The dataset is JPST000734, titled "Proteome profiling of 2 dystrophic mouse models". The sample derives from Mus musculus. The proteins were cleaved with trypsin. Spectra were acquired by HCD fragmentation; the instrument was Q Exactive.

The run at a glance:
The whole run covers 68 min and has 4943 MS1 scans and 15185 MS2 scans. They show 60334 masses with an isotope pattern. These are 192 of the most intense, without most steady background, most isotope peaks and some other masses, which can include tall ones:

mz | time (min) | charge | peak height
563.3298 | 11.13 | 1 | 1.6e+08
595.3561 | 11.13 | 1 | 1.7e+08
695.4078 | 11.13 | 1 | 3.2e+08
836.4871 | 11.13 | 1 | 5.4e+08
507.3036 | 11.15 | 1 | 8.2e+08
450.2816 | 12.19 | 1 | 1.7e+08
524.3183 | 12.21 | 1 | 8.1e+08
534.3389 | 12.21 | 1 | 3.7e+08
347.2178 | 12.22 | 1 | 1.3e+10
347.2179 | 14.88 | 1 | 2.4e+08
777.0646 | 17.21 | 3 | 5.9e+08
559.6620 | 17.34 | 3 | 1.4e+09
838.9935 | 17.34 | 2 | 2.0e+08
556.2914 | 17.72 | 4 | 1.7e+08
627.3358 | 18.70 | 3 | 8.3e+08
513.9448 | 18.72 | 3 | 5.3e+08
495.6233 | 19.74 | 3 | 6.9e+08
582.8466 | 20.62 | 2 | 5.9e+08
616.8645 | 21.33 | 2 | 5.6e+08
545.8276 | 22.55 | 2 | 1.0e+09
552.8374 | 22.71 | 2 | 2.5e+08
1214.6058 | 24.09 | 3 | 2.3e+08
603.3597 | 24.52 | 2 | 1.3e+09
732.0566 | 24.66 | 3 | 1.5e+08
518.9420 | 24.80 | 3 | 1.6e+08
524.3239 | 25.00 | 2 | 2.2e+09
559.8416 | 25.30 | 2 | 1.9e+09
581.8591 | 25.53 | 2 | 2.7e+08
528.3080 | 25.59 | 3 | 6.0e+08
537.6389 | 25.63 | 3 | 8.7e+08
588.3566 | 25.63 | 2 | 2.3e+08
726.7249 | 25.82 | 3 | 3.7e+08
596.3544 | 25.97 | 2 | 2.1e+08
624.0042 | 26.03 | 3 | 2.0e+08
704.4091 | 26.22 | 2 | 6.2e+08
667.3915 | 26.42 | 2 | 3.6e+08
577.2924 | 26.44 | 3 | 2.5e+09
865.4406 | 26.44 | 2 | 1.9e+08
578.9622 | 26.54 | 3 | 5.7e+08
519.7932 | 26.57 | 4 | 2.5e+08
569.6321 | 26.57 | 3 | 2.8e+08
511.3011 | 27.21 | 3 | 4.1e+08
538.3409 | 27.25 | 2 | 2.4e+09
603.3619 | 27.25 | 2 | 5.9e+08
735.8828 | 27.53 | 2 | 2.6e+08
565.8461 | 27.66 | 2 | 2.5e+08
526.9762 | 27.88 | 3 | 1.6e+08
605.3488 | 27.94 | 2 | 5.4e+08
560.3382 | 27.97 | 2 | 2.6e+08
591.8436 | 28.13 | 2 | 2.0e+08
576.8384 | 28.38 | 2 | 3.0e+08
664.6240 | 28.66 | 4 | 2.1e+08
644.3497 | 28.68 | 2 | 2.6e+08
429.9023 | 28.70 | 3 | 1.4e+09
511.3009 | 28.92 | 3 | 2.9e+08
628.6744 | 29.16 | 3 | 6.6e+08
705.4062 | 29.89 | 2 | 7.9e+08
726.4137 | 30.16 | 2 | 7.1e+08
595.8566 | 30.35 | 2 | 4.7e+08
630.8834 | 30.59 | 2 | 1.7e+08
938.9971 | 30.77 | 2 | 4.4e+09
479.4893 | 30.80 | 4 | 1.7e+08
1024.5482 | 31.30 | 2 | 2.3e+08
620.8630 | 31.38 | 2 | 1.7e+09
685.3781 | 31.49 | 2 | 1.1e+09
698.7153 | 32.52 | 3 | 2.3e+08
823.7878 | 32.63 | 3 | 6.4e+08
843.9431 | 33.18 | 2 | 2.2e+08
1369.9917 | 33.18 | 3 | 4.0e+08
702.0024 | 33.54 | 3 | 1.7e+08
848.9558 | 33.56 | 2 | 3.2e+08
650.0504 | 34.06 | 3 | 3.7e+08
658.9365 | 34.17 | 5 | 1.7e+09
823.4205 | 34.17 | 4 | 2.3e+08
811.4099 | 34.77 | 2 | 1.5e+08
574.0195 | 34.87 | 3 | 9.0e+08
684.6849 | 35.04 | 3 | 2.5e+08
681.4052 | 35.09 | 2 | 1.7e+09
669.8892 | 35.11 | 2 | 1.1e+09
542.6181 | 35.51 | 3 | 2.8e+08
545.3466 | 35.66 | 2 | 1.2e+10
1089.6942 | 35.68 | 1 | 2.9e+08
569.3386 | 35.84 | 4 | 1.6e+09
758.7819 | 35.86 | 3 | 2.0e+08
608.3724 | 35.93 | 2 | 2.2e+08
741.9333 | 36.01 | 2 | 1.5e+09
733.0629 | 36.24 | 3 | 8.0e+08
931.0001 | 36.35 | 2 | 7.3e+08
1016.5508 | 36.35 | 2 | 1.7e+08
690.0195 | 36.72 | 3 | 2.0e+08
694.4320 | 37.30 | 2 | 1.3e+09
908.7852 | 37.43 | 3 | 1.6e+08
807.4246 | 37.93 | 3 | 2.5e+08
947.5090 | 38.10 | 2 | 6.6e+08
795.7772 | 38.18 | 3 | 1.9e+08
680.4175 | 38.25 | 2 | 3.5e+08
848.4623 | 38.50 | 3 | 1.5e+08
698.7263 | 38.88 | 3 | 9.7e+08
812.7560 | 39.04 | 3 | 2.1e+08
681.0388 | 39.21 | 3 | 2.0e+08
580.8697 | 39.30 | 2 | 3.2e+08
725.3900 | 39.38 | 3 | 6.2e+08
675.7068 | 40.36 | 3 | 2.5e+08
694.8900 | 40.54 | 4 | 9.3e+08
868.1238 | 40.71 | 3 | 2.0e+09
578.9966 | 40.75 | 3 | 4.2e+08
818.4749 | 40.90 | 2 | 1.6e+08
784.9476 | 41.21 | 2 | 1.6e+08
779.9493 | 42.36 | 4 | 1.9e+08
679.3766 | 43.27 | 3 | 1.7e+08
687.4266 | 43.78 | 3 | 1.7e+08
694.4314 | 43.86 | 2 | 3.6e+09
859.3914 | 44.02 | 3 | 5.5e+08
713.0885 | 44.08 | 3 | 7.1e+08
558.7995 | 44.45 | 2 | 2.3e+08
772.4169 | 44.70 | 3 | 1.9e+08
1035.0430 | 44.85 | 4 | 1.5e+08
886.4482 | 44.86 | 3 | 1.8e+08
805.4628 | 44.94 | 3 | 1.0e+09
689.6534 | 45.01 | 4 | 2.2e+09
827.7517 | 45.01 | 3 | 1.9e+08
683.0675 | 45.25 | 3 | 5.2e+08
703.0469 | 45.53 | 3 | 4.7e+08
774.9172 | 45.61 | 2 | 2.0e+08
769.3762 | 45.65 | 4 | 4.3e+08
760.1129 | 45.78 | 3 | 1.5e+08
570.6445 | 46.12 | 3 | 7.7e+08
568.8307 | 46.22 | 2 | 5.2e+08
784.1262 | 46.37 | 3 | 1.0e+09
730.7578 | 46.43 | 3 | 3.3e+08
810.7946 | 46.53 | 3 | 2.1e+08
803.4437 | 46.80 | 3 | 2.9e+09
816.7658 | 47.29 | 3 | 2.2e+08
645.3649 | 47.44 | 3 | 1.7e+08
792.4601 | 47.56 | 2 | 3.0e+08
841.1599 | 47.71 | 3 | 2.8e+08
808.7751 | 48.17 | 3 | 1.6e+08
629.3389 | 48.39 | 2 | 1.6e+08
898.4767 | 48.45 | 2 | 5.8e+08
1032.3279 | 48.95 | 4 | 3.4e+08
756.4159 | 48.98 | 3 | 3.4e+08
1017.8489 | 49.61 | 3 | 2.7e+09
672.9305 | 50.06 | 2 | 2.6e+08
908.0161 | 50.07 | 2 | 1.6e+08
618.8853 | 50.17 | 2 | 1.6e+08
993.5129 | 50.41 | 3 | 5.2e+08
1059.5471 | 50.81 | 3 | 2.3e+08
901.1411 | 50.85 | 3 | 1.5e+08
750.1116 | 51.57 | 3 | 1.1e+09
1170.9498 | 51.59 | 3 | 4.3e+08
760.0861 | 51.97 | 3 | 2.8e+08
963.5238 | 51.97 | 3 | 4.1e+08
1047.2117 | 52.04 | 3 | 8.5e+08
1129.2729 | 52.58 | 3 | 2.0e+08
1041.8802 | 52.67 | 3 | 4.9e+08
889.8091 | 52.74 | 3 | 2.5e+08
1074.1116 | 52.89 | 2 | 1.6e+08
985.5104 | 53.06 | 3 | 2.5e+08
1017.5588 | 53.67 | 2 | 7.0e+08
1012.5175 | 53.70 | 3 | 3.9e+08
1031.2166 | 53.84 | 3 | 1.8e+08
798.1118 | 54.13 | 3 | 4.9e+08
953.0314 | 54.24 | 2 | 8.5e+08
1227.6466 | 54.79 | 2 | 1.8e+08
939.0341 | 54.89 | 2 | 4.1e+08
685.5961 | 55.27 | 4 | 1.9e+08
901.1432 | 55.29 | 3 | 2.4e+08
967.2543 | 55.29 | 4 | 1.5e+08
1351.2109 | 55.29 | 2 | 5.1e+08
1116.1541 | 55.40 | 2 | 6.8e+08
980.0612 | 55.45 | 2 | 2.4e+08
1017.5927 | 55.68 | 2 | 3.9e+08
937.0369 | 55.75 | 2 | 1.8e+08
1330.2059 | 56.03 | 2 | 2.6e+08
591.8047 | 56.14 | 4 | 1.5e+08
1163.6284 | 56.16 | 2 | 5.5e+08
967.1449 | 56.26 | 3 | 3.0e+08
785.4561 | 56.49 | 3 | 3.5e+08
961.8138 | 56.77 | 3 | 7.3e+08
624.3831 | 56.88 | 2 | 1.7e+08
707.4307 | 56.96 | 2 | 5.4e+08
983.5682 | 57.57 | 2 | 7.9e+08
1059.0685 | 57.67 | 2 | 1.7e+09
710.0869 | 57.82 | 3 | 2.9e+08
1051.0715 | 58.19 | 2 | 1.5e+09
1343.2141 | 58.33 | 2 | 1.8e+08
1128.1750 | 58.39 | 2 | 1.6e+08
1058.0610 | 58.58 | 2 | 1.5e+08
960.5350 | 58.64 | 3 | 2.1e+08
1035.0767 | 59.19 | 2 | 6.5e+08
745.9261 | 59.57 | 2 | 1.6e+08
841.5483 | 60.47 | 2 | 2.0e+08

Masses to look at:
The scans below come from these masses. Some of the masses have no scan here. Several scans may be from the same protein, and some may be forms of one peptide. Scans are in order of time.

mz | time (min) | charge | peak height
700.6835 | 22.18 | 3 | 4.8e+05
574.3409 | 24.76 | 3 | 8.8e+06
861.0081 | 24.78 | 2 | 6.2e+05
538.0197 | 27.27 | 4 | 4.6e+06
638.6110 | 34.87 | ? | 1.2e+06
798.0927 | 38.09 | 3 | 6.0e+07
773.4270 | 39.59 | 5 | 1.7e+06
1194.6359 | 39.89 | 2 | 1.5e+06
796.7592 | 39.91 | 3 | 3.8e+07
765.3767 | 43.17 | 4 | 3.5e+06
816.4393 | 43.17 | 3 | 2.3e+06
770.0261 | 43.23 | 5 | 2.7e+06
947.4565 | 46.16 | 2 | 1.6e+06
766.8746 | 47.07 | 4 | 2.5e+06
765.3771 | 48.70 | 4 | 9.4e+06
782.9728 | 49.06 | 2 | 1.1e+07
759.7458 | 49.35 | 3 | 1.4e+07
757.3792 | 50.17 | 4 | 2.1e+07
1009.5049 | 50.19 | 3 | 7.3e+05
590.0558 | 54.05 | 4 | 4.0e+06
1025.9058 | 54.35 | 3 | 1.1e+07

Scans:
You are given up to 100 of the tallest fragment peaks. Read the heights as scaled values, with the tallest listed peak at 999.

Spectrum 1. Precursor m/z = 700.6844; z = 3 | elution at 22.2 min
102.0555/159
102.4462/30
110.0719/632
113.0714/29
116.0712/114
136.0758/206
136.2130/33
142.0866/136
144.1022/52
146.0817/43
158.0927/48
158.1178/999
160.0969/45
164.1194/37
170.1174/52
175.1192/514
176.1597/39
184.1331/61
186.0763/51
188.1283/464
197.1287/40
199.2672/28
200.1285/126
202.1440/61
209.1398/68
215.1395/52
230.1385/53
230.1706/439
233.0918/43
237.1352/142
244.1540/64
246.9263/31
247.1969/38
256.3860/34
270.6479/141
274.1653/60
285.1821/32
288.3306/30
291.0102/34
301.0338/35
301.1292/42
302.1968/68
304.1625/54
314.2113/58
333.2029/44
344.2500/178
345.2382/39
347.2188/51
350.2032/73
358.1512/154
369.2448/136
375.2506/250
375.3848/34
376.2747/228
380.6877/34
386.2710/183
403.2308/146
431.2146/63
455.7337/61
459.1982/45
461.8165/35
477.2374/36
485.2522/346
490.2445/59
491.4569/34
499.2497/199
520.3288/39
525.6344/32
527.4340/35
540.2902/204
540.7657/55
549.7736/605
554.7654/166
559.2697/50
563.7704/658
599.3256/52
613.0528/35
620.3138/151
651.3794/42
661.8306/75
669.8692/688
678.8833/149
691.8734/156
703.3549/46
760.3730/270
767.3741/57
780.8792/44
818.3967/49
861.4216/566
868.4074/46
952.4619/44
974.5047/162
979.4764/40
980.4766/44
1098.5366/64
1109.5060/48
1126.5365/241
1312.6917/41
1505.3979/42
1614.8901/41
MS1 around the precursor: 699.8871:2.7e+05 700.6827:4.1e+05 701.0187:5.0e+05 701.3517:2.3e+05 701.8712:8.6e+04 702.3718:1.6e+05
Ranking:
1. [TMT6plex]-RPTDD[Dehydrated]GGSEITGYHVER, 0.80
2. [TMT6plex]-RPTD[Dehydrated]DGGSEITGYHVER, 0.05
Protein: Titin (Ttn, A2ASS6)
What each peak is (first sequence):
102.0555 → imm. E
110.0719 → imm. H
136.0758 → imm. Y
158.0927 → y1-NH3
175.1192 → y1
230.1706 → cleaved tag
270.6479 → y4++
304.1625 → y2
350.2032 → b4++
358.1512 → internal GYH
380.6877 → y6++
386.2710 → b1
403.2308 → y3
431.2146 → y7++
455.7337 → b7++
459.1982 → internal TGYH
490.2445 → b8-H2O++
499.2497 → b8++
540.2902 → y4
554.7654 → b9-H2O++
563.7704 → b9++
620.3138 → b10++
661.8306 → b11-H2O++
703.3549 → y5
760.3730 → y6
780.8792 → b13++
861.4216 → y7
974.5047 → y8
979.4764 → b8-H2O
980.4766 → b8-H2O iso1
1098.5366 → a9
1109.5060 → b9-NH3
1126.5365 → b9

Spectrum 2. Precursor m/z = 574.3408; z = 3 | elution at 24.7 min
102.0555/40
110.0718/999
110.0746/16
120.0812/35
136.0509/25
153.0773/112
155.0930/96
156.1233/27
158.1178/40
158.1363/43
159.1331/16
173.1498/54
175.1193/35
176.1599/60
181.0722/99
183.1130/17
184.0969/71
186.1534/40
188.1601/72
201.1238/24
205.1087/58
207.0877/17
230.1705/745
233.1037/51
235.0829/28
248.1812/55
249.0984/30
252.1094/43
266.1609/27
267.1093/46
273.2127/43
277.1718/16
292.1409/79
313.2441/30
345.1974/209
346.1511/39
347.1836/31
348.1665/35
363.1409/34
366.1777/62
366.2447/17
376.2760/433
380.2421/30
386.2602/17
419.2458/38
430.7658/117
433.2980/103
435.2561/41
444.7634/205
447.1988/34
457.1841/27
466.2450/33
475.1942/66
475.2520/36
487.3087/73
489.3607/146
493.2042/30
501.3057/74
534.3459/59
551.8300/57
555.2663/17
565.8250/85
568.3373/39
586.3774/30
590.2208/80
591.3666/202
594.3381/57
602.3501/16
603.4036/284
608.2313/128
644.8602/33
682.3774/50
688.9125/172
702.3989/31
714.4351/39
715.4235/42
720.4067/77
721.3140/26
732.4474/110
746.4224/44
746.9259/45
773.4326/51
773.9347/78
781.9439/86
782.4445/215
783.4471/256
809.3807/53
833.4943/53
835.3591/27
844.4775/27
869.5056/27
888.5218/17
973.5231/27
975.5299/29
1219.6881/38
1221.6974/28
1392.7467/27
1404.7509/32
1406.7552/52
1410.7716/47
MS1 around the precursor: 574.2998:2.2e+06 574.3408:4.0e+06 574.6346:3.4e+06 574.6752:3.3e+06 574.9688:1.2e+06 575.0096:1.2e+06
Ranking:
1. [TMT6plex]-DGK[TMT6plex]ELEGTGK[TMT6plex], 0.99
Protein: Titin (Ttn, A2ASS6)
What each peak is:
102.0555 → imm. E
230.1705 → cleaved tag
345.1974 → b1
376.2760 → y1
380.2421 → b3++
433.2980 → y2
444.7634 → b4++
501.3057 → b5++
534.3459 → y3
565.8250 → b6++
568.3373 → parent-H2O+++
591.3666 → y4
594.3381 → b7++
644.8602 → b8++
688.9125 → y9++
702.3989 → y5-H2O
720.4067 → y5
833.4943 → y6
888.5218 → b4

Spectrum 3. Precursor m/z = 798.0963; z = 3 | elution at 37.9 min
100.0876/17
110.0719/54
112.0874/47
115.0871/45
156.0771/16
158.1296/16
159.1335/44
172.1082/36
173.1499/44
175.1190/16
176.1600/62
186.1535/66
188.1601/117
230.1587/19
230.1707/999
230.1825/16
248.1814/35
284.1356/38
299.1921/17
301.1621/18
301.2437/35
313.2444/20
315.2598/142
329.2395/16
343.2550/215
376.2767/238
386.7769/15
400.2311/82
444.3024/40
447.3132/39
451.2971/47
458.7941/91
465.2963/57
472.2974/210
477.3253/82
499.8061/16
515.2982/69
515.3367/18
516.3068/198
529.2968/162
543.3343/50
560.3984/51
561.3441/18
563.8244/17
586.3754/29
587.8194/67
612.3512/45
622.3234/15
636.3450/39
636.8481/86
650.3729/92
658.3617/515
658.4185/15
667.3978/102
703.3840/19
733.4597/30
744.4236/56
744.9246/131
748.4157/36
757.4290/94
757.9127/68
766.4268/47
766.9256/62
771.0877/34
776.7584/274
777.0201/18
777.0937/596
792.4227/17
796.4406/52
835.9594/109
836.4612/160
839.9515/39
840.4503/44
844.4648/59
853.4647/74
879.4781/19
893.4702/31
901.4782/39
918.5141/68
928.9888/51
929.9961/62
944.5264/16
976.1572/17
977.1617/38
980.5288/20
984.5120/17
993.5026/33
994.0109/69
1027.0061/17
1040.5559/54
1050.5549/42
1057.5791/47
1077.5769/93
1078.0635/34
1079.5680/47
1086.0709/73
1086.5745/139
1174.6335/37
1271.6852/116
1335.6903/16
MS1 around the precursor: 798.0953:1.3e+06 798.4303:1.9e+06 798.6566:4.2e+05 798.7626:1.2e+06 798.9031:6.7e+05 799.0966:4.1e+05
Ranking:
1. [TMT6plex]-LEADVSGRPPPTM[Oxidation]EW[Trp->Kynurenin]TK[TMT6plex], 0.70
2. [TMT6plex]-LEADVSGRP[Oxidation]PPTMEW[Trp->Kynurenin]TK[TMT6plex], 0.05
3. [TMT6plex]-LEADVSGRPP[Oxidation]PTMEW[Trp->Kynurenin]TK[TMT6plex], 0.05
4. [TMT6plex]-LEADVSGRPPP[Oxidation]TMEW[Trp->Kynurenin]TK[TMT6plex], 0.05
Protein: Titin (Ttn, A2ASS6)
What each peak is (first sequence):
112.0874 → imm. R-NH3
230.1587 → y2-H2O++
230.1707 → cleaved tag
301.1621 → internal SGR
315.2598 → a1
343.2550 → b1
376.2767 → y1
400.2311 → internal VSGR
444.3024 → a2
472.2974 → b2
477.3253 → y2
515.3367 → a3
529.2968 → b8++
543.3343 → b3
650.3729 → y3-NH3
658.3617 → b4
667.3978 → y3
757.4290 → b5
776.7584 → parent-CH4SO+++
777.0937 → parent-CH4SO+++ iso1
792.4227 → parent-NH3+++
796.4406 → y4
844.4648 → b6
879.4781 → y5-CH4SO
901.4782 → b7
980.5288 → y6-CH4SO
1040.5559 → b8-NH3
1057.5791 → b8
1077.5769 → y7-CH4SO
1174.6335 → y8-CH4SO
1271.6852 → y9-CH4SO
1335.6903 → y9

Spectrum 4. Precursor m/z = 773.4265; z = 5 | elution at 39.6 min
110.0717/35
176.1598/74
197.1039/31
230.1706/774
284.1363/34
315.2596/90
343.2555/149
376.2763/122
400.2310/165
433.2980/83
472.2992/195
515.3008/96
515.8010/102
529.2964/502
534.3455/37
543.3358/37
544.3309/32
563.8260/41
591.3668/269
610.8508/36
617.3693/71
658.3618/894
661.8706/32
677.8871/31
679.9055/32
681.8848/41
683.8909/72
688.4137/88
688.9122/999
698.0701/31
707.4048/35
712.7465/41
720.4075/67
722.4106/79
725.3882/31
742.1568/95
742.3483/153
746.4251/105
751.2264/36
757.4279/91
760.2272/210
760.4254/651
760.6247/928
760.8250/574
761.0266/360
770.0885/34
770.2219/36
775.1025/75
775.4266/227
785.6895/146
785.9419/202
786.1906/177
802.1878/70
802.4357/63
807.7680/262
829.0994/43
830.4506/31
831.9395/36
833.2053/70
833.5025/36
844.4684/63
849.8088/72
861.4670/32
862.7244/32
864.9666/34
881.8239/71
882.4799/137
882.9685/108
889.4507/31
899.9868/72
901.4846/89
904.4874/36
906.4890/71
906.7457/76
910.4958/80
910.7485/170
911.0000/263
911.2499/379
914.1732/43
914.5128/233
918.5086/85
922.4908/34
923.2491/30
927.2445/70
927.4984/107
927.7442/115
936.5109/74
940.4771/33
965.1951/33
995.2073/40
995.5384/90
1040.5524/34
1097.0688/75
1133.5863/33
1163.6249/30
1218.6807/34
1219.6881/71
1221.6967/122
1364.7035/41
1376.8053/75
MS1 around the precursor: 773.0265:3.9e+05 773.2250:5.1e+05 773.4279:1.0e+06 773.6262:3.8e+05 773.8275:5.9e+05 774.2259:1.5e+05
Ranking:
1. [TMT6plex]-LEADVSGRPPPTM[Oxidation]EWTK[TMT6plex]DGK[TMT6plex]ELEGTGK[TMT6plex] picked at isotope +2, 0.70
2. [TMT6plex]-LEADVSGRPPPTMEW[Oxidation]TK[TMT6plex]DGK[TMT6plex]ELEGTGK[TMT6plex] picked at isotope +2, 0.15
Protein: Titin (Ttn, A2ASS6)
What each peak is (first sequence):
230.1706 → cleaved tag
315.2596 → a1
343.2555 → b1
376.2763 → y1
400.2310 → internal VSGR
433.2980 → y2
472.2992 → b2
529.2964 → b8++
534.3455 → y3
543.3358 → b3
544.3309 → internal GK[TMT6plex]E
591.3668 → y4
658.3618 → b4
679.9055 → y9-H2O++
688.9122 → y9++
712.7465 → y13+++
720.4075 → y5
746.4251 → y10++
757.4279 → b5
760.2272 → parent-CH4SO^5
760.4254 → internal WTK[TMT6plex]D
829.0994 → b18+++
844.4684 → b6
901.4846 → b7
1040.5524 → b8-NH3
1376.8053 → y9

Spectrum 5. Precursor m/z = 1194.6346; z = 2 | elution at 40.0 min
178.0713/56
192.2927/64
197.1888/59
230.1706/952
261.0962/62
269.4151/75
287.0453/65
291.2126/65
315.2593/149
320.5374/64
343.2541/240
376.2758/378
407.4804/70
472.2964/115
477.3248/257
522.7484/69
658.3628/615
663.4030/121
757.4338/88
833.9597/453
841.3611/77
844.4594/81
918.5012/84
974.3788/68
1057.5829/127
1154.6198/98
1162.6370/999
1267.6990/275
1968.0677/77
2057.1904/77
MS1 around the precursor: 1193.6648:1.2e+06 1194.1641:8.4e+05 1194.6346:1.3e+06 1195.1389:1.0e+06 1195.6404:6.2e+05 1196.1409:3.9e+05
Ranking:
1. [TMT6plex]-LEADVSGRPPPTM[Oxidation]EWTK[TMT6plex], 0.99
Protein: Titin (Ttn, A2ASS6)
What each peak is:
230.1706 → cleaved tag
315.2593 → a1
343.2541 → b1
376.2758 → y1
472.2964 → b2
477.3248 → y2
658.3628 → b4
663.4030 → y3
757.4338 → b5
844.4594 → b6
1057.5829 → b8
1162.6370 → parent-CH4SO++

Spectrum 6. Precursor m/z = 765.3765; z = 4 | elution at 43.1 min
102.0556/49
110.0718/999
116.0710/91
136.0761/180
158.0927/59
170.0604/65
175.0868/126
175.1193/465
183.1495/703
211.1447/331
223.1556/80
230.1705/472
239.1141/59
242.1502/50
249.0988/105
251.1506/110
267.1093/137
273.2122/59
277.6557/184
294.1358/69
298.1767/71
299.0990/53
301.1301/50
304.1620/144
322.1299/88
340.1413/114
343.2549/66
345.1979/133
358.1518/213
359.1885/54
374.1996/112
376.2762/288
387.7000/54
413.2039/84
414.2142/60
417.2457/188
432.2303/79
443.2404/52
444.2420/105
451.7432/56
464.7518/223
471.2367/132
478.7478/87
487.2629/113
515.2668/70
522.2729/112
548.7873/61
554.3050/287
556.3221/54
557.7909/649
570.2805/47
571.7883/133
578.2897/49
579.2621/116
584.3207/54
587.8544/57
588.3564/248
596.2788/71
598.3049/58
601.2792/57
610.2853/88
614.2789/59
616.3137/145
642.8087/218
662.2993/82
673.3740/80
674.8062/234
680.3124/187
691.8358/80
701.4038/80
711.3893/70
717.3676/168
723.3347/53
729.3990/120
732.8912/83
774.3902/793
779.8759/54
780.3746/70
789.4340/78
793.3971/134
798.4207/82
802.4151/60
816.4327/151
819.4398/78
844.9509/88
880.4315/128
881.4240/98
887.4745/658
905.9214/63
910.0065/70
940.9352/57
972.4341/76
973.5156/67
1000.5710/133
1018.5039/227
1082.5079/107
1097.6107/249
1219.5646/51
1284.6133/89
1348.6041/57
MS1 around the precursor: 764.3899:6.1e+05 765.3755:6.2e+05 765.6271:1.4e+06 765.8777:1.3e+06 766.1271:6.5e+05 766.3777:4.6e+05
Ranking:
1. [TMT6plex]-DSM[Oxidation]TISW[Oxidation]HEPLSDGGSPILGYHIER, 0.85
Protein: Titin (Ttn, A2ASS6)
What each peak is:
102.0556 → imm. E
110.0718 → imm. H
136.0761 → imm. Y
158.0927 → y1-NH3
175.1193 → y1
183.1495 → internal PL-CO
211.1447 → internal PL
223.1556 → internal HI-CO
230.1705 → cleaved tag
239.1141 → internal HE-CO
249.0988 → internal HE-H2O
251.1506 → internal HI
267.1093 → internal HE
277.6557 → y4++
298.1767 → internal PLS
301.1301 → internal YH
304.1620 → y2
340.1413 → internal W[Oxidation]H
345.1979 → b1
358.1518 → internal GYH
359.1885 → y5++
387.7000 → y6++
413.2039 → internal PLSD
414.2142 → internal YHI
417.2457 → y3
432.2303 → b2
444.2420 → y7++
471.2367 → internal LGYH
515.2668 → b3-CH4SO
554.3050 → y4
579.2621 → b3
601.2792 → b8-H2O++
610.2853 → b8++
616.3137 → b4-CH4SO
662.2993 → b4-H2O
674.8062 → b9++
680.3124 → b4
717.3676 → y5
723.3347 → b10++
729.3990 → b5-CH4SO
774.3902 → y6
779.8759 → b11++
780.3746 → b11++ iso1
793.3971 → b5
798.4207 → y15-H2O++
816.4327 → b6-CH4SO
880.4315 → b6
881.4240 → b22+++
887.4745 → y7
972.4341 → b16-H2O++
1018.5039 → b7-CH4SO
1082.5079 → b7
1097.6107 → y9
1219.5646 → b8
1284.6133 → b9-CH4SO
1348.6041 → b9

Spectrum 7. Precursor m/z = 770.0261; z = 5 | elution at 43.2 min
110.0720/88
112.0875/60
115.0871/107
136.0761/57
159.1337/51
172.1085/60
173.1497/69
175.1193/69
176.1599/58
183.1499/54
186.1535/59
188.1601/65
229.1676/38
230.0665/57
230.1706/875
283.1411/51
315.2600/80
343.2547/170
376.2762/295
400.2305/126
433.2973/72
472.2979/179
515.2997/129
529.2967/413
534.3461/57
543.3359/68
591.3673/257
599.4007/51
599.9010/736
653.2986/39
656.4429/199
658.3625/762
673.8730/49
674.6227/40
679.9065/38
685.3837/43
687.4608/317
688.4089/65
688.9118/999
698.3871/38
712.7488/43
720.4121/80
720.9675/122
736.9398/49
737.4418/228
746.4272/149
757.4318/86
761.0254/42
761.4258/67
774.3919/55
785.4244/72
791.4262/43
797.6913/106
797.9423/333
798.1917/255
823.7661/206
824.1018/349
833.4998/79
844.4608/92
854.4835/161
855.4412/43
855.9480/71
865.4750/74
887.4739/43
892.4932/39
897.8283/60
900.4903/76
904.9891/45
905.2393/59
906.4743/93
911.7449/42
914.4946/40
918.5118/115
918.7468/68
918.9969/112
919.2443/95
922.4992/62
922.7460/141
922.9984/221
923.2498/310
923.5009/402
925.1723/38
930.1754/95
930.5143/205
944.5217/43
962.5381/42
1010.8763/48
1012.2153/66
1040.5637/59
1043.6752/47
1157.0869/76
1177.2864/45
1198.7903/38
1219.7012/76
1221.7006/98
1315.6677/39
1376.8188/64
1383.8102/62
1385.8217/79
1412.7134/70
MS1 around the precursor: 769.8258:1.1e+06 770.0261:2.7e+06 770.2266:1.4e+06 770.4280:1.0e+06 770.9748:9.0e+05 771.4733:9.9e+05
Ranking:
1. [TMT6plex]-LEADVSGRPPPTMEWTK[TMT6plex]DGK[TMT6plex]ELEGTGK[TMT6plex] picked at isotope +1, 0.99
Protein: Titin (Ttn, A2ASS6)
What each peak is:
112.0875 → imm. R-NH3
230.1706 → cleaved tag
315.2600 → a1
343.2547 → b1
376.2762 → y1
400.2305 → internal VSGR
433.2973 → y2
472.2979 → b2
529.2967 → b8++
534.3461 → y3
543.3359 → b3
591.3673 → y4
653.2986 → internal PPPTME
658.3625 → b4
679.9065 → y9-H2O++
688.9118 → y9++
712.7488 → y13+++
720.4121 → y5
746.4272 → y10++
757.4318 → b5
785.4244 → b17+++
823.7661 → b18+++
824.1018 → b18+++ iso1
833.4998 → y6
844.4608 → b6
855.4412 → b14++
855.9480 → b14++ iso1
865.4750 → y17+++
897.8283 → y18+++
930.1754 → y19+++
930.5143 → y19+++ iso1
944.5217 → y7-H2O
962.5381 → y7
1040.5637 → b8-NH3
1376.8188 → y9

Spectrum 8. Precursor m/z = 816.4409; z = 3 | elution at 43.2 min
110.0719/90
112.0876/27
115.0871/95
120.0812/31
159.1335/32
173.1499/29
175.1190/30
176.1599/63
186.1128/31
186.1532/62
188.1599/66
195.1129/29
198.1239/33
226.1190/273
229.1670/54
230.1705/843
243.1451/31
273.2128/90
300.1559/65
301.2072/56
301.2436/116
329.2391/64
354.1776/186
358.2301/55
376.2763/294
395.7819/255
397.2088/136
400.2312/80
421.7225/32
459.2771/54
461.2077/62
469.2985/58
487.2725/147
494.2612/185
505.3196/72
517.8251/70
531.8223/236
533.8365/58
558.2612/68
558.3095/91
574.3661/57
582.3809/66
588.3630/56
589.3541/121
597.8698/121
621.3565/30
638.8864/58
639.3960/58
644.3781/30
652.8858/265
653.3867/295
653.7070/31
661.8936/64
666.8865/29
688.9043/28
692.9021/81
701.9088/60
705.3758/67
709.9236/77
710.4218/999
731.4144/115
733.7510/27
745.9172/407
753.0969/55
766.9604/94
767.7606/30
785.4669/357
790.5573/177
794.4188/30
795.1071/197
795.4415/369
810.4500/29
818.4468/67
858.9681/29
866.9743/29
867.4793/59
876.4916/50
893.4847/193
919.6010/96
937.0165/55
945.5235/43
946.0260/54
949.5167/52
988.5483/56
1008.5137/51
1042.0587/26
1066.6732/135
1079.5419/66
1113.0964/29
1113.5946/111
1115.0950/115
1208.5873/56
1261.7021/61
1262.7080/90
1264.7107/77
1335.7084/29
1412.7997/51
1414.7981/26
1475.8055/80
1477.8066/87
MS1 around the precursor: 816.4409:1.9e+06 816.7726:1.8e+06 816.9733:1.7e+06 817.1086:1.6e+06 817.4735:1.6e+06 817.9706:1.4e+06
Ranking:
1. [TMT6plex]-AGEAFK[TMT6plex]LEADVSGRPPPTM[Oxidation], 0.35
2. [TMT6plex]-AGEAFK[TMT6plex]LEADVSGRPPP[Oxidation]TM, 0.30
3. [TMT6plex]-AGEAFK[TMT6plex]LEADVSGRPP[Oxidation]PTM, 0.30
Protein: Titin (Ttn, A2ASS6)
What each peak is (first sequence):
112.0876 → imm. R-NH3
120.0812 → imm. F
230.1705 → cleaved tag
273.2128 → a1
300.1559 → y3-CH4SO
301.2072 → b1
358.2301 → b2
397.2088 → y4-CH4SO
400.2312 → internal VSGR
459.2771 → a3
461.2077 → y4
487.2725 → b3
494.2612 → y5-CH4SO
531.8223 → b6++
558.2612 → y5
558.3095 → b4
588.3630 → b7++
644.3781 → b8-NH3++
652.8858 → b8++
653.3867 → b8++ iso1
705.3758 → b5
745.9172 → b10++
794.4188 → y8-CH4SO
795.1071 → parent-CH4SO+++
795.4415 → parent-CH4SO+++ iso1
858.9681 → b13-NH3++
867.4793 → b13++
893.4847 → y9-CH4SO
937.0165 → b14-NH3++
945.5235 → b14++
946.0260 → b14++ iso1
1008.5137 → y10-CH4SO
1208.5873 → y12-CH4SO

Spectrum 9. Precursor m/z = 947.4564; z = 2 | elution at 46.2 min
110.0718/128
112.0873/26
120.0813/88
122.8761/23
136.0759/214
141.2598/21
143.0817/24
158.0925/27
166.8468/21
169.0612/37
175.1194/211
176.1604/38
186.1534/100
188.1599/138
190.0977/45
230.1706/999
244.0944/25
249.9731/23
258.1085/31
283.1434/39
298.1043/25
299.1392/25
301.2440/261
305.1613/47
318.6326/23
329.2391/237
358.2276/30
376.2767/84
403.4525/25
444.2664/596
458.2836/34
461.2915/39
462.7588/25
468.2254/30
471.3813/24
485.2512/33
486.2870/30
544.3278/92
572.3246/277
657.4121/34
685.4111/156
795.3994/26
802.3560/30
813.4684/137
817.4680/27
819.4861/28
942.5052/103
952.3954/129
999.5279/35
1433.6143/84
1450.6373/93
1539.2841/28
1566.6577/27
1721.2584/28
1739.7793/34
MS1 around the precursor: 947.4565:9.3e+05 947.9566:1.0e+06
Ranking:
1. [TMT6plex]-VDQLQEGC[Carbamidomethyl]SYYFR, 0.99
Protein: Titin (Ttn, A2ASS6)
What each peak is:
112.0873 → imm. R-NH3
120.0813 → imm. F
136.0759 → imm. Y
158.0925 → y1-NH3
175.1194 → y1
230.1706 → cleaved tag
244.0944 → internal DQ
258.1085 → internal QE
301.2440 → a1
305.1613 → y2-NH3
329.2391 → b1
444.2664 → b2
468.2254 → y3-NH3
485.2512 → y3
544.3278 → a3
572.3246 → b3
657.4121 → a4
685.4111 → b4
813.4684 → b5
942.5052 → b6
952.3954 → y7
999.5279 → b7
1433.6143 → y11-NH3
1450.6373 → y11

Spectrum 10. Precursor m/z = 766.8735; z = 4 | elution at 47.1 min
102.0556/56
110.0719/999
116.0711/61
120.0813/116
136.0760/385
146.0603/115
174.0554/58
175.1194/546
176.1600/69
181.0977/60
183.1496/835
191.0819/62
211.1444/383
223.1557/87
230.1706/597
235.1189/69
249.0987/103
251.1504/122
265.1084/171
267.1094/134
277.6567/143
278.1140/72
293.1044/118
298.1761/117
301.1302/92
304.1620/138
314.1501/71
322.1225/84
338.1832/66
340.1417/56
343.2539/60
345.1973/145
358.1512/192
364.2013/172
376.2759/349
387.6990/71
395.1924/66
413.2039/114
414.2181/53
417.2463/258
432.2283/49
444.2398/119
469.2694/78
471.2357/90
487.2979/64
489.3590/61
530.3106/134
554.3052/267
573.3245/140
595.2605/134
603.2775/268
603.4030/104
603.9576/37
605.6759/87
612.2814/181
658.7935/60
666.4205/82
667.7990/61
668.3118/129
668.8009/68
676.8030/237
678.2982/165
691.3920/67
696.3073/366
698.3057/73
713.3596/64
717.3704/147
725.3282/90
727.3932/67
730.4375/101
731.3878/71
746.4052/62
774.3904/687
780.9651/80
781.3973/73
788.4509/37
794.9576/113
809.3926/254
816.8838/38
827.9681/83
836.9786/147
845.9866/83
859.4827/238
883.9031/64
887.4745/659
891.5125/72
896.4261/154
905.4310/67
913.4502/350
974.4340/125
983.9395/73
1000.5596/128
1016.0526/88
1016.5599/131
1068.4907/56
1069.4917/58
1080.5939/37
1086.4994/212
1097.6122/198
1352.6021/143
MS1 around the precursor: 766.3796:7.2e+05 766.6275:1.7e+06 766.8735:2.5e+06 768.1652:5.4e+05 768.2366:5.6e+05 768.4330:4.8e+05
Relative to scan 6, this peptide measures about 5.99 Da heavier. The peaks in common include that scan's y4, y4++, y5, y6, y6++, y7, y7++ and y9.
Ranking:
1. [TMT6plex]-DSM[Oxidation]TISWHEPLSDGGSPILGYHIER, carrying a sodium ion in place of a proton (+21.982 Da) at an undetermined site, 0.75
2. [TMT6plex]-DSMTISW[Oxidation]HEPLSDGGSPILGYHIER and a sodium ion in place of a proton (+21.982 Da), position not fixed by the fragments, 0.10
Protein: Titin (Ttn, A2ASS6)
What each peak is (first sequence):
102.0556 → imm. E
110.0719 → imm. H
136.0760 → imm. Y
175.1194 → y1
230.1706 → cleaved tag
277.6567 → y4++
298.1761 → internal PLS
304.1620 → y2
345.1973 → b1
358.1512 → internal GYH
387.6990 → y6++
413.2039 → internal PLSD
414.2181 → b2-H2O
417.2463 → y3
432.2283 → b2
444.2398 → y7++
471.2357 → internal LGYH
554.3052 → y4
668.8009 → b9-H2O++
717.3704 → y5
774.3904 → y6
883.9031 → b13++
887.4745 → y7
1000.5596 → y8
1080.5939 → y9-NH3
1097.6122 → y9

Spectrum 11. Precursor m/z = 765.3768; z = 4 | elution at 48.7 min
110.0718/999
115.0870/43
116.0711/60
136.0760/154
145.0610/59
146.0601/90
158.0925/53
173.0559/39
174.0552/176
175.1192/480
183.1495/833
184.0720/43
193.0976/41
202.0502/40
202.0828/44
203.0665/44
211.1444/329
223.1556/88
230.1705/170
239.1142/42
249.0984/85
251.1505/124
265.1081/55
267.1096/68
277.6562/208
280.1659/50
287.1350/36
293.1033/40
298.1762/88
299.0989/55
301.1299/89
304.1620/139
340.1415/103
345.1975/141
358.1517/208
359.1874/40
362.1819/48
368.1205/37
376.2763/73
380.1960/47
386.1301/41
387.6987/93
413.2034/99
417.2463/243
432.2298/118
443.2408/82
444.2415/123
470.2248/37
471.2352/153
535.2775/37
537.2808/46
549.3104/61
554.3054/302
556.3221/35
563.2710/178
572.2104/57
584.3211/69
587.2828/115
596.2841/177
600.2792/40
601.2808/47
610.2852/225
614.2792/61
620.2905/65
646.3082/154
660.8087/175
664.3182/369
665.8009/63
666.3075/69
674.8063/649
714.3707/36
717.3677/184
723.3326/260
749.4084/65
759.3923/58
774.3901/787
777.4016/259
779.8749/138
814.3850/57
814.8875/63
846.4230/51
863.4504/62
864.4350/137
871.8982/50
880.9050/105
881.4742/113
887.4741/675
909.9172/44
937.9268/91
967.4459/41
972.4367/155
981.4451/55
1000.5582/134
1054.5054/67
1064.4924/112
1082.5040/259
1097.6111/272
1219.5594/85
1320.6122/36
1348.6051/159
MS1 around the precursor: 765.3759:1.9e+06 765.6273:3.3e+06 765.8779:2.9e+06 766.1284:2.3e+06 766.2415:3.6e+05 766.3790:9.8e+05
Same precursor as scan 6, but 6 min later. A modification may sit on another residue here, which would move the fragments between the two sites. Shared peaks include that scan's y4++, y5, y5++, y6, y6++, y7, y7++ and y9.
Ranking:
1. [TMT6plex]-DSMTISW[Dioxidation]HEPLSDGGSPILGYHIER, 0.90
Protein: Titin (Ttn, A2ASS6)
What each peak is:
110.0718 → imm. H
136.0760 → imm. Y
145.0610 → internal GS
158.0925 → y1-NH3
173.0559 → internal DG
175.1192 → y1
183.1495 → internal PL-CO
184.0720 → internal GGS-H2O
202.0828 → internal GGS
203.0665 → internal SD
211.1444 → internal PL
223.1556 → internal HI-CO
230.1705 → cleaved tag
239.1142 → internal HE-CO
249.0984 → internal HE-H2O
251.1505 → internal HI
267.1096 → internal HE
277.6562 → y4++
280.1659 → internal PLS-H2O
287.1350 → y2-NH3
298.1762 → internal PLS
301.1299 → internal YH
304.1620 → y2
345.1975 → b1
358.1517 → internal GYH
359.1874 → y5++
362.1819 → internal HIE-H2O
380.1960 → internal HIE
387.6987 → y6++
413.2034 → internal PLSD
417.2463 → y3
432.2298 → b2
444.2415 → y7++
470.2248 → internal PLSDG
471.2352 → internal LGYH
535.2775 → a3
537.2808 → y4-NH3
549.3104 → y9++
554.3054 → y4
563.2710 → b3
572.2104 → internal SW[Dioxidation]HE
601.2808 → b8-H2O++
610.2852 → b8++
646.3082 → b4-H2O
664.3182 → b4
665.8009 → b9-H2O++
666.3075 → b9-H2O++ iso1
674.8063 → b9++
717.3677 → y5
723.3326 → b10++
749.4084 → a5
759.3923 → b5-H2O
774.3901 → y6
777.4016 → b5
779.8749 → b11++
814.3850 → b12-H2O++
814.8875 → b12-H2O++ iso1
846.4230 → b6-H2O
864.4350 → b6
871.8982 → b13-H2O++
880.9050 → b13++
887.4741 → y7
937.9268 → b15++
972.4367 → b16-H2O++
981.4451 → b16++
1000.5582 → y8
1054.5054 → a7
1064.4924 → b7-H2O
1082.5040 → b7
1097.6111 → y9
1219.5594 → b8
1320.6122 → a9
1348.6051 → b9

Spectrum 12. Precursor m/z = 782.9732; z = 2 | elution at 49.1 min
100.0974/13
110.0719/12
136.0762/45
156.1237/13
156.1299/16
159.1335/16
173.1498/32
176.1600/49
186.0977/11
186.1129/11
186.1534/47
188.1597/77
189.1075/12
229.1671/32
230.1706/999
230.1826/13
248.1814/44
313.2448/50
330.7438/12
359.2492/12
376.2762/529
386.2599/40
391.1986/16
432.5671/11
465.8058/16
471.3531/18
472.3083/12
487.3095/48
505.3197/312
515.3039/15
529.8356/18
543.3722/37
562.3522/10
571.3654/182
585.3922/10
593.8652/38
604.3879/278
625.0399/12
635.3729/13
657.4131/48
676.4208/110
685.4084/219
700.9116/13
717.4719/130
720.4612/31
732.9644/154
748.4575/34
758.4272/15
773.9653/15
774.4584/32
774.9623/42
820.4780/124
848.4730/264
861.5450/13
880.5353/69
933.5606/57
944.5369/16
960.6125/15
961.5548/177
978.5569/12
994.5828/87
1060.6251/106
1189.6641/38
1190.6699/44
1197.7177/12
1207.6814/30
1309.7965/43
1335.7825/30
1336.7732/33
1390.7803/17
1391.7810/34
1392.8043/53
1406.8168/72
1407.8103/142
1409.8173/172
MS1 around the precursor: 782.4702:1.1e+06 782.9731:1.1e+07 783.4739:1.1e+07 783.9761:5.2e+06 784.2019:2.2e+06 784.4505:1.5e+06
Ranking:
1. [TMT6plex]-IK[Succinyl]NYIVEK[TMT6plex], 0.90
Protein: Titin (Ttn, A2ASS6)
What each peak is:
136.0762 → imm. Y
230.1706 → cleaved tag
359.2492 → y1-NH3
376.2762 → y1
391.1986 → internal NYI
487.3095 → y2-H2O
505.3197 → y2
543.3722 → a2
571.3654 → b2
604.3879 → y3
657.4131 → a3
685.4084 → b3
717.4719 → y4
773.9653 → parent-H2O++
774.4584 → parent-NH3++
774.9623 → parent-NH3++ iso1
820.4780 → a4
848.4730 → b4
880.5353 → y5
933.5606 → a5
944.5369 → b5-NH3
961.5548 → b5
994.5828 → y6
1060.6251 → b6
1189.6641 → b7
1190.6699 → b7 iso1

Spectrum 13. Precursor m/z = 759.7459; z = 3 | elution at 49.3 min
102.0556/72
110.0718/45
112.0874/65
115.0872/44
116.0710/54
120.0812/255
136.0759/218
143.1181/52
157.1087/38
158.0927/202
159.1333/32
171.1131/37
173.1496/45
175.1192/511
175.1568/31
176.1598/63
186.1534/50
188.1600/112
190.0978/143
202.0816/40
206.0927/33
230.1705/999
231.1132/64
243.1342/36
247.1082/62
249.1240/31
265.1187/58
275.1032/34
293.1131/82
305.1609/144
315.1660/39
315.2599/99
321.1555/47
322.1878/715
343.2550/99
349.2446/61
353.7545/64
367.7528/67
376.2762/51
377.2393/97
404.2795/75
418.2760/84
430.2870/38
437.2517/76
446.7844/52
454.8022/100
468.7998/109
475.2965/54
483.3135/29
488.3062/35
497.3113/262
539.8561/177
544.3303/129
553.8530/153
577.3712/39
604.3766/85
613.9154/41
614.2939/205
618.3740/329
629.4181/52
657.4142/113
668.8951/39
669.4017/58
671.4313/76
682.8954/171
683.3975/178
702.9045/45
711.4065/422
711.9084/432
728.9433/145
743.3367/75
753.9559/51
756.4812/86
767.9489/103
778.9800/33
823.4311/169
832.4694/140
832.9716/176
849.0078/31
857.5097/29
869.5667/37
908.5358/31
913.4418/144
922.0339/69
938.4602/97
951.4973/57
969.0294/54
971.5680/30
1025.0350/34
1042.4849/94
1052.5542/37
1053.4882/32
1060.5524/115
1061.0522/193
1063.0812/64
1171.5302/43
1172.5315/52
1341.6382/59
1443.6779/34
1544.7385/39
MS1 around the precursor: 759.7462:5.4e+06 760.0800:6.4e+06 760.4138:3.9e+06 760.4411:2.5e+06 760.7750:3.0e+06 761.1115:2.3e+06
Ranking:
1. [TMT6plex]-FK[TMT6plex]TTGLEEGIEYEFR, 0.99
Protein: Titin (Ttn, A2ASS6)
What each peak is:
102.0556 → imm. E
112.0874 → imm. R-NH3
120.0812 → imm. F
136.0759 → imm. Y
143.1181 → internal GL-CO
157.1087 → y1-H2O
158.0927 → y1-NH3
171.1131 → internal GL
175.1192 → y1
230.1705 → cleaved tag
243.1342 → internal LE
265.1187 → internal EY-CO
275.1032 → internal EY-H2O
293.1131 → internal EY
305.1609 → y2-NH3
322.1878 → y2
349.2446 → a1
367.7528 → b2++
377.2393 → b1
418.2760 → b3++
468.7998 → b4++
488.3062 → b5-H2O++
497.3113 → b5++
553.8530 → b6++
614.2939 → y4
618.3740 → b7++
682.8954 → b8++
683.3975 → b8++ iso1
711.4065 → b9++
711.9084 → b9++ iso1
743.3367 → y5
767.9489 → b10++
832.4694 → b11++
832.9716 → b11++ iso1
913.4418 → y7
1042.4849 → y8
1171.5302 → y9
1172.5315 → y9 iso1
1341.6382 → y11
Further peaks fit a co-eluting peptide: [TMT6plex]-ISNIVIK[TMT6plex]DDVASEVYR, 3+, precursor 760.44. Ions: b2 430.2870, y3 437.2517, b3 544.3303, b4 657.4142, b5 756.4812, y7 823.4311, b6 869.5667, y8 938.4602, y9 1053.4882

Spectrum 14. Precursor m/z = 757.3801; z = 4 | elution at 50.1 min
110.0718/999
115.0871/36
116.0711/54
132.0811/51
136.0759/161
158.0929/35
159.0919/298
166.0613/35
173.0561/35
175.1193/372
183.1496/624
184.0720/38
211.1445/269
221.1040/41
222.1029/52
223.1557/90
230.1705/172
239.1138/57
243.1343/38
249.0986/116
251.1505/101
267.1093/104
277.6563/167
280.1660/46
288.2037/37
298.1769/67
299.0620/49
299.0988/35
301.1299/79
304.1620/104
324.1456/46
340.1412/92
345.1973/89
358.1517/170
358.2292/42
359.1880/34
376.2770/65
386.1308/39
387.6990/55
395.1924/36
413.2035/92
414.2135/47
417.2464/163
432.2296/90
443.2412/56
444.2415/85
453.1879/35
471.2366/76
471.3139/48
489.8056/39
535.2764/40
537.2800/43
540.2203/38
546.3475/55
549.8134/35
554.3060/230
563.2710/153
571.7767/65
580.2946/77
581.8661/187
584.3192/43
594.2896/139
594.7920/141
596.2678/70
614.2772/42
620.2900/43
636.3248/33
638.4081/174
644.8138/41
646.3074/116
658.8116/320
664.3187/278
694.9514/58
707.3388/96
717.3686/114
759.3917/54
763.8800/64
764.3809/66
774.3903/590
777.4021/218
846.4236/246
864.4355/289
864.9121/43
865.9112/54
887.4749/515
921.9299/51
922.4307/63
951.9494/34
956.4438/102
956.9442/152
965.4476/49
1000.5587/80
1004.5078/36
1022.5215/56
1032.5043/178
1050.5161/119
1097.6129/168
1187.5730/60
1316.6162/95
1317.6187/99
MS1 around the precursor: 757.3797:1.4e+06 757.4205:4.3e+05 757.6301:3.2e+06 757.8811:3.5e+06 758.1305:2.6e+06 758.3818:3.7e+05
Against scan 6, this peptide measures about 31.99 Da lighter. Recurring here: scan 6's y4++, y5, y5++, y6, y6++, y7, y7++ and y9. Shifted by that mass, divided by the ion's charge: scan 6's b7 to 1050.5161, b8 to 1187.5730, b8++ to 594.2896, b9 to 1316.6162, b9++ to 658.8116.
Ranking:
1. [TMT6plex]-DSMTISWHEPLSDGGSPILGYHIER, 0.99
Protein: Titin (Ttn, A2ASS6)
What each peak is:
110.0718 → imm. H
136.0759 → imm. Y
158.0929 → y1-NH3
159.0919 → imm. W
173.0561 → internal DG
175.1193 → y1
183.1496 → internal PL-CO
211.1445 → internal PL
223.1557 → internal HI-CO
230.1705 → cleaved tag
239.1138 → internal HE-CO
243.1343 → internal IE
249.0986 → internal HE-H2O
251.1505 → internal HI
267.1093 → internal HE
277.6563 → y4++
280.1660 → internal PLS-H2O
298.1769 → internal PLS
301.1299 → internal YH
304.1620 → y2
324.1456 → internal WH
345.1973 → b1
358.1517 → internal GYH
359.1880 → y5++
387.6990 → y6++
413.2035 → internal PLSD
414.2135 → internal YHI
417.2464 → y3
432.2296 → b2
444.2415 → y7++
453.1879 → internal WHE
471.2366 → internal LGYH
535.2764 → a3
537.2800 → y4-NH3
540.2203 → internal SWHE
554.3060 → y4
563.2710 → b3
594.2896 → b8++
594.7920 → b8++ iso1
636.3248 → a4
646.3074 → b4-H2O
658.8116 → b9++
664.3187 → b4
707.3388 → b10++
717.3686 → y5
759.3917 → b5-H2O
763.8800 → b11++
764.3809 → b11++ iso1
774.3903 → y6
777.4021 → b5
846.4236 → b6-H2O
864.4355 → b6
864.9121 → b13++
887.4749 → y7
921.9299 → b15++
922.4307 → b15++ iso1
956.4438 → b16-H2O++
956.9442 → b16-H2O++ iso1
965.4476 → b16++
1000.5587 → y8
1022.5215 → a7
1032.5043 → b7-H2O
1050.5161 → b7
1097.6129 → y9
1187.5730 → b8
1316.6162 → b9
1317.6187 → b9 iso1

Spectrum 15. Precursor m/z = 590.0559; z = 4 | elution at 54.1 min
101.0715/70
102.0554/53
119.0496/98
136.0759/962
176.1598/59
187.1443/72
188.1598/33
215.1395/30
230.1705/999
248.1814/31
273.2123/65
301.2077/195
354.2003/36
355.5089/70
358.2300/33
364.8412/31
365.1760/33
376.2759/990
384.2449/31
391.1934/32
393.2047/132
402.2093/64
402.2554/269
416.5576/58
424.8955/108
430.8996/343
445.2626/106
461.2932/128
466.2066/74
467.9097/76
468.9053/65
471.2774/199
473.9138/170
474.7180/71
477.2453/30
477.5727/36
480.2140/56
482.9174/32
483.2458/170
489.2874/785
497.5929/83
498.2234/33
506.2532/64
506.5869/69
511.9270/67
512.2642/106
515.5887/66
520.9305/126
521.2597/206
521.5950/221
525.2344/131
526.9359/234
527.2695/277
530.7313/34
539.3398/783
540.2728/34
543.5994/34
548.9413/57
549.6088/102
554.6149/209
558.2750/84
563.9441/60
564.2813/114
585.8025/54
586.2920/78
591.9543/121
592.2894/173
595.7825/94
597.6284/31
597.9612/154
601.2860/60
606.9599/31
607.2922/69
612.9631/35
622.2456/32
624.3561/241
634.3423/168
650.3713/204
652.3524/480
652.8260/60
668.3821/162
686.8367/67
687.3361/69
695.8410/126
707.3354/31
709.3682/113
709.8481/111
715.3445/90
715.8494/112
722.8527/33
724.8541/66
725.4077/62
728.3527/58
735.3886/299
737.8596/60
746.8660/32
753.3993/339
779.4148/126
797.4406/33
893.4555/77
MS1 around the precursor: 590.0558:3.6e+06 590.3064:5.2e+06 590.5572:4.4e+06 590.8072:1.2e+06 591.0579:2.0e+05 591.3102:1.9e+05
Ranking:
1. [TMT6plex]-ATSYTITSLIENQEYK[TMT6plex] with a calcium ion in place of two protons (+37.947 Da); the site is not settled, 0.90
Protein: Titin (Ttn, A2ASS6)
What each peak is:
101.0715 → imm. Q
102.0554 → imm. E
136.0759 → imm. Y
187.1443 → internal TI-CO
215.1395 → internal TI
230.1705 → cleaved tag
273.2123 → a1
301.2077 → b1
376.2759 → y1
384.2449 → b2-H2O
402.2554 → b2
461.2932 → a3
466.2066 → y5-NH3++
471.2774 → b3-H2O
474.7180 → y5++
489.2874 → b3
530.7313 → y6-NH3++
539.3398 → y2
585.8025 → parent-NH3++++
595.7825 → y7++
624.3561 → a4
634.3423 → b4-H2O
652.3524 → b4
686.8367 → y9-H2O++
687.3361 → y9-H2O++ iso1
695.8410 → y9++
725.4077 → a5
735.3886 → b5-H2O
753.3993 → b5

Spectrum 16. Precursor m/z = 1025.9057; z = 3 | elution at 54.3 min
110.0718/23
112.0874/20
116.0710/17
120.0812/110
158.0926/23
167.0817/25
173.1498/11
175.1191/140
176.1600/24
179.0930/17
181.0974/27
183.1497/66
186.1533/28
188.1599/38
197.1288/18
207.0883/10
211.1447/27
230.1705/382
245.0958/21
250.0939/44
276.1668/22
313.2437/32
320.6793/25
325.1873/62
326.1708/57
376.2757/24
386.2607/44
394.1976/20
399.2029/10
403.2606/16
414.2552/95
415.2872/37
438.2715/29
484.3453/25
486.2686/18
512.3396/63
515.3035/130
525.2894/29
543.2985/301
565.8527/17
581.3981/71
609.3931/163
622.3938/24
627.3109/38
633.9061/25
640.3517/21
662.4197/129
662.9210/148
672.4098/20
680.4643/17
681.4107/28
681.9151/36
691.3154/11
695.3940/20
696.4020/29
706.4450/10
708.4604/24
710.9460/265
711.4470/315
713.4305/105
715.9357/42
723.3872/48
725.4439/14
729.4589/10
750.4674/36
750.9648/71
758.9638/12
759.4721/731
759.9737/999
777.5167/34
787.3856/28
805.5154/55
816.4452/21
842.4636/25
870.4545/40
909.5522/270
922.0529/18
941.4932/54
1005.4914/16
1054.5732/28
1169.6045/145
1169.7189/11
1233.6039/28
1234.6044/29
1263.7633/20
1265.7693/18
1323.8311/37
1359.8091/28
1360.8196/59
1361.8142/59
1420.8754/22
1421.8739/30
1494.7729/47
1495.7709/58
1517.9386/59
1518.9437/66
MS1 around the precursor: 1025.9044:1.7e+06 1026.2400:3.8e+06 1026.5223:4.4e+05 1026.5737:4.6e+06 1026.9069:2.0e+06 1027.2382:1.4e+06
Ranking:
1. [TMT6plex]-PSEPM[Oxidation]FALDPIDPPGK[TMT6plex]PVPLNITR, 0.99
Protein: Titin (Ttn, A2ASS6)
What each peak is:
112.0874 → imm. R-NH3
120.0812 → imm. F
158.0926 → y1-NH3
175.1191 → y1
183.1497 → internal PI-CO
197.1288 → internal PV
211.1447 → internal PI
230.1705 → cleaved tag
245.0958 → internal PM[Oxidation]
276.1668 → y2
325.1873 → internal PLN
326.1708 → internal LDP
386.2607 → a2
414.2552 → b2
415.2872 → internal GK[TMT6plex]
438.2715 → internal PLNI
486.2686 → y4-NH3
512.3396 → internal PGK[TMT6plex]
515.3035 → a3
525.2894 → b3-H2O
543.2985 → b3
609.3931 → internal PPGK[TMT6plex]
633.9061 → y9++
640.3517 → b4
662.4197 → y10++
662.9210 → y10++ iso1
691.3154 → internal PM[Oxidation]FALD
696.4020 → y6-NH3
706.4450 → internal PPGK[TMT6plex]P
708.4604 → internal PGK[TMT6plex]PV
710.9460 → y11++
711.4470 → y11++ iso1
713.4305 → y6
723.3872 → b5-CH4SO
750.4674 → y12-H2O++
750.9648 → y12-NH3++
759.4721 → y12++
759.9737 → y12++ iso1
787.3856 → b5
805.5154 → internal PPGK[TMT6plex]PV
870.4545 → b6-CH4SO
909.5522 → y8
922.0529 → y15++
941.4932 → b7-CH4SO
1005.4914 → b7
1054.5732 → b8-CH4SO
1169.6045 → b9-CH4SO
1233.6039 → b9
1234.6044 → b9 iso1
1323.8311 → y10
1420.8754 → y11
1421.8739 → y11 iso1
1494.7729 → b12-CH4SO
1495.7709 → b12-CH4SO iso1
1517.9386 → y12
1518.9437 → y12 iso1

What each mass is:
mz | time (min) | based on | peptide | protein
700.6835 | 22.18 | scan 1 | [TMT6plex]-RPTDD[Dehydrated]GGSEITGYHVER (site uncertain) | Ttn
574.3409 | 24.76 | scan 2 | [TMT6plex]-DGK[TMT6plex]ELEGTGK[TMT6plex] | Ttn
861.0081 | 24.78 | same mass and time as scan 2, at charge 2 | [TMT6plex]-DGK[TMT6plex]ELEGTGK[TMT6plex] | Ttn
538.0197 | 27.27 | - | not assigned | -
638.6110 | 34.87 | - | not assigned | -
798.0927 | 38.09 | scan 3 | [TMT6plex]-LEADVSGRPPPTM[Oxidation]EW[Trp->Kynurenin]TK[TMT6plex] (site uncertain) | Ttn
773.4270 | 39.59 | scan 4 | [TMT6plex]-LEADVSGRPPPTM[Oxidation]EWTK[TMT6plex]DGK[TMT6plex]ELEGTGK[TMT6plex] picked at isotope +2 (site uncertain) | Ttn
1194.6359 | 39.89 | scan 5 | [TMT6plex]-LEADVSGRPPPTM[Oxidation]EWTK[TMT6plex] | Ttn
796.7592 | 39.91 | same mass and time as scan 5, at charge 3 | [TMT6plex]-LEADVSGRPPPTM[Oxidation]EWTK[TMT6plex] | Ttn
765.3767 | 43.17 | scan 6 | [TMT6plex]-DSM[Oxidation]TISW[Oxidation]HEPLSDGGSPILGYHIER | Ttn
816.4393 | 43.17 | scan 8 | [TMT6plex]-AGEAFK[TMT6plex]LEADVSGRPPPTM[Oxidation] (site uncertain) | Ttn
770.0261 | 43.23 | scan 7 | [TMT6plex]-LEADVSGRPPPTMEWTK[TMT6plex]DGK[TMT6plex]ELEGTGK[TMT6plex] picked at isotope +1 | Ttn
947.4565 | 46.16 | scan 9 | [TMT6plex]-VDQLQEGC[Carbamidomethyl]SYYFR | Ttn
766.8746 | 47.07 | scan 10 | [TMT6plex]-DSM[Oxidation]TISWHEPLSDGGSPILGYHIER and a sodium ion in place of a proton (+21.982 Da), position not fixed by the fragments (site uncertain) | Ttn
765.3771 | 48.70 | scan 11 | [TMT6plex]-DSMTISW[Dioxidation]HEPLSDGGSPILGYHIER | Ttn
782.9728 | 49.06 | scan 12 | [TMT6plex]-IK[Succinyl]NYIVEK[TMT6plex] | Ttn
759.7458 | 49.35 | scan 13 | [TMT6plex]-FK[TMT6plex]TTGLEEGIEYEFR | Ttn
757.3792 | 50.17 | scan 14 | [TMT6plex]-DSMTISWHEPLSDGGSPILGYHIER | Ttn
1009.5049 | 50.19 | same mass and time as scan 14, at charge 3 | [TMT6plex]-DSMTISWHEPLSDGGSPILGYHIER | Ttn
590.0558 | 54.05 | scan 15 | [TMT6plex]-ATSYTITSLIENQEYK[TMT6plex], carrying a calcium ion in place of two protons (+37.947 Da) at an undetermined site | Ttn
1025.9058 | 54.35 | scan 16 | [TMT6plex]-PSEPM[Oxidation]FALDPIDPPGK[TMT6plex]PVPLNITR | Ttn

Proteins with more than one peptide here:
- Scans 1, 2, 3, 4, 5, 6, 7, 8, 9, 10, 11, 12, 13, 14, 15 and 16: 11 peptides of Titin (Ttn, A2ASS6). These scans cover residues 22383-22399, 23062-23086, 23136-23159, 23264-23296, 23602-23617, 23772-23779, 23801-23813 and 24189-24203 of its 35213 residues.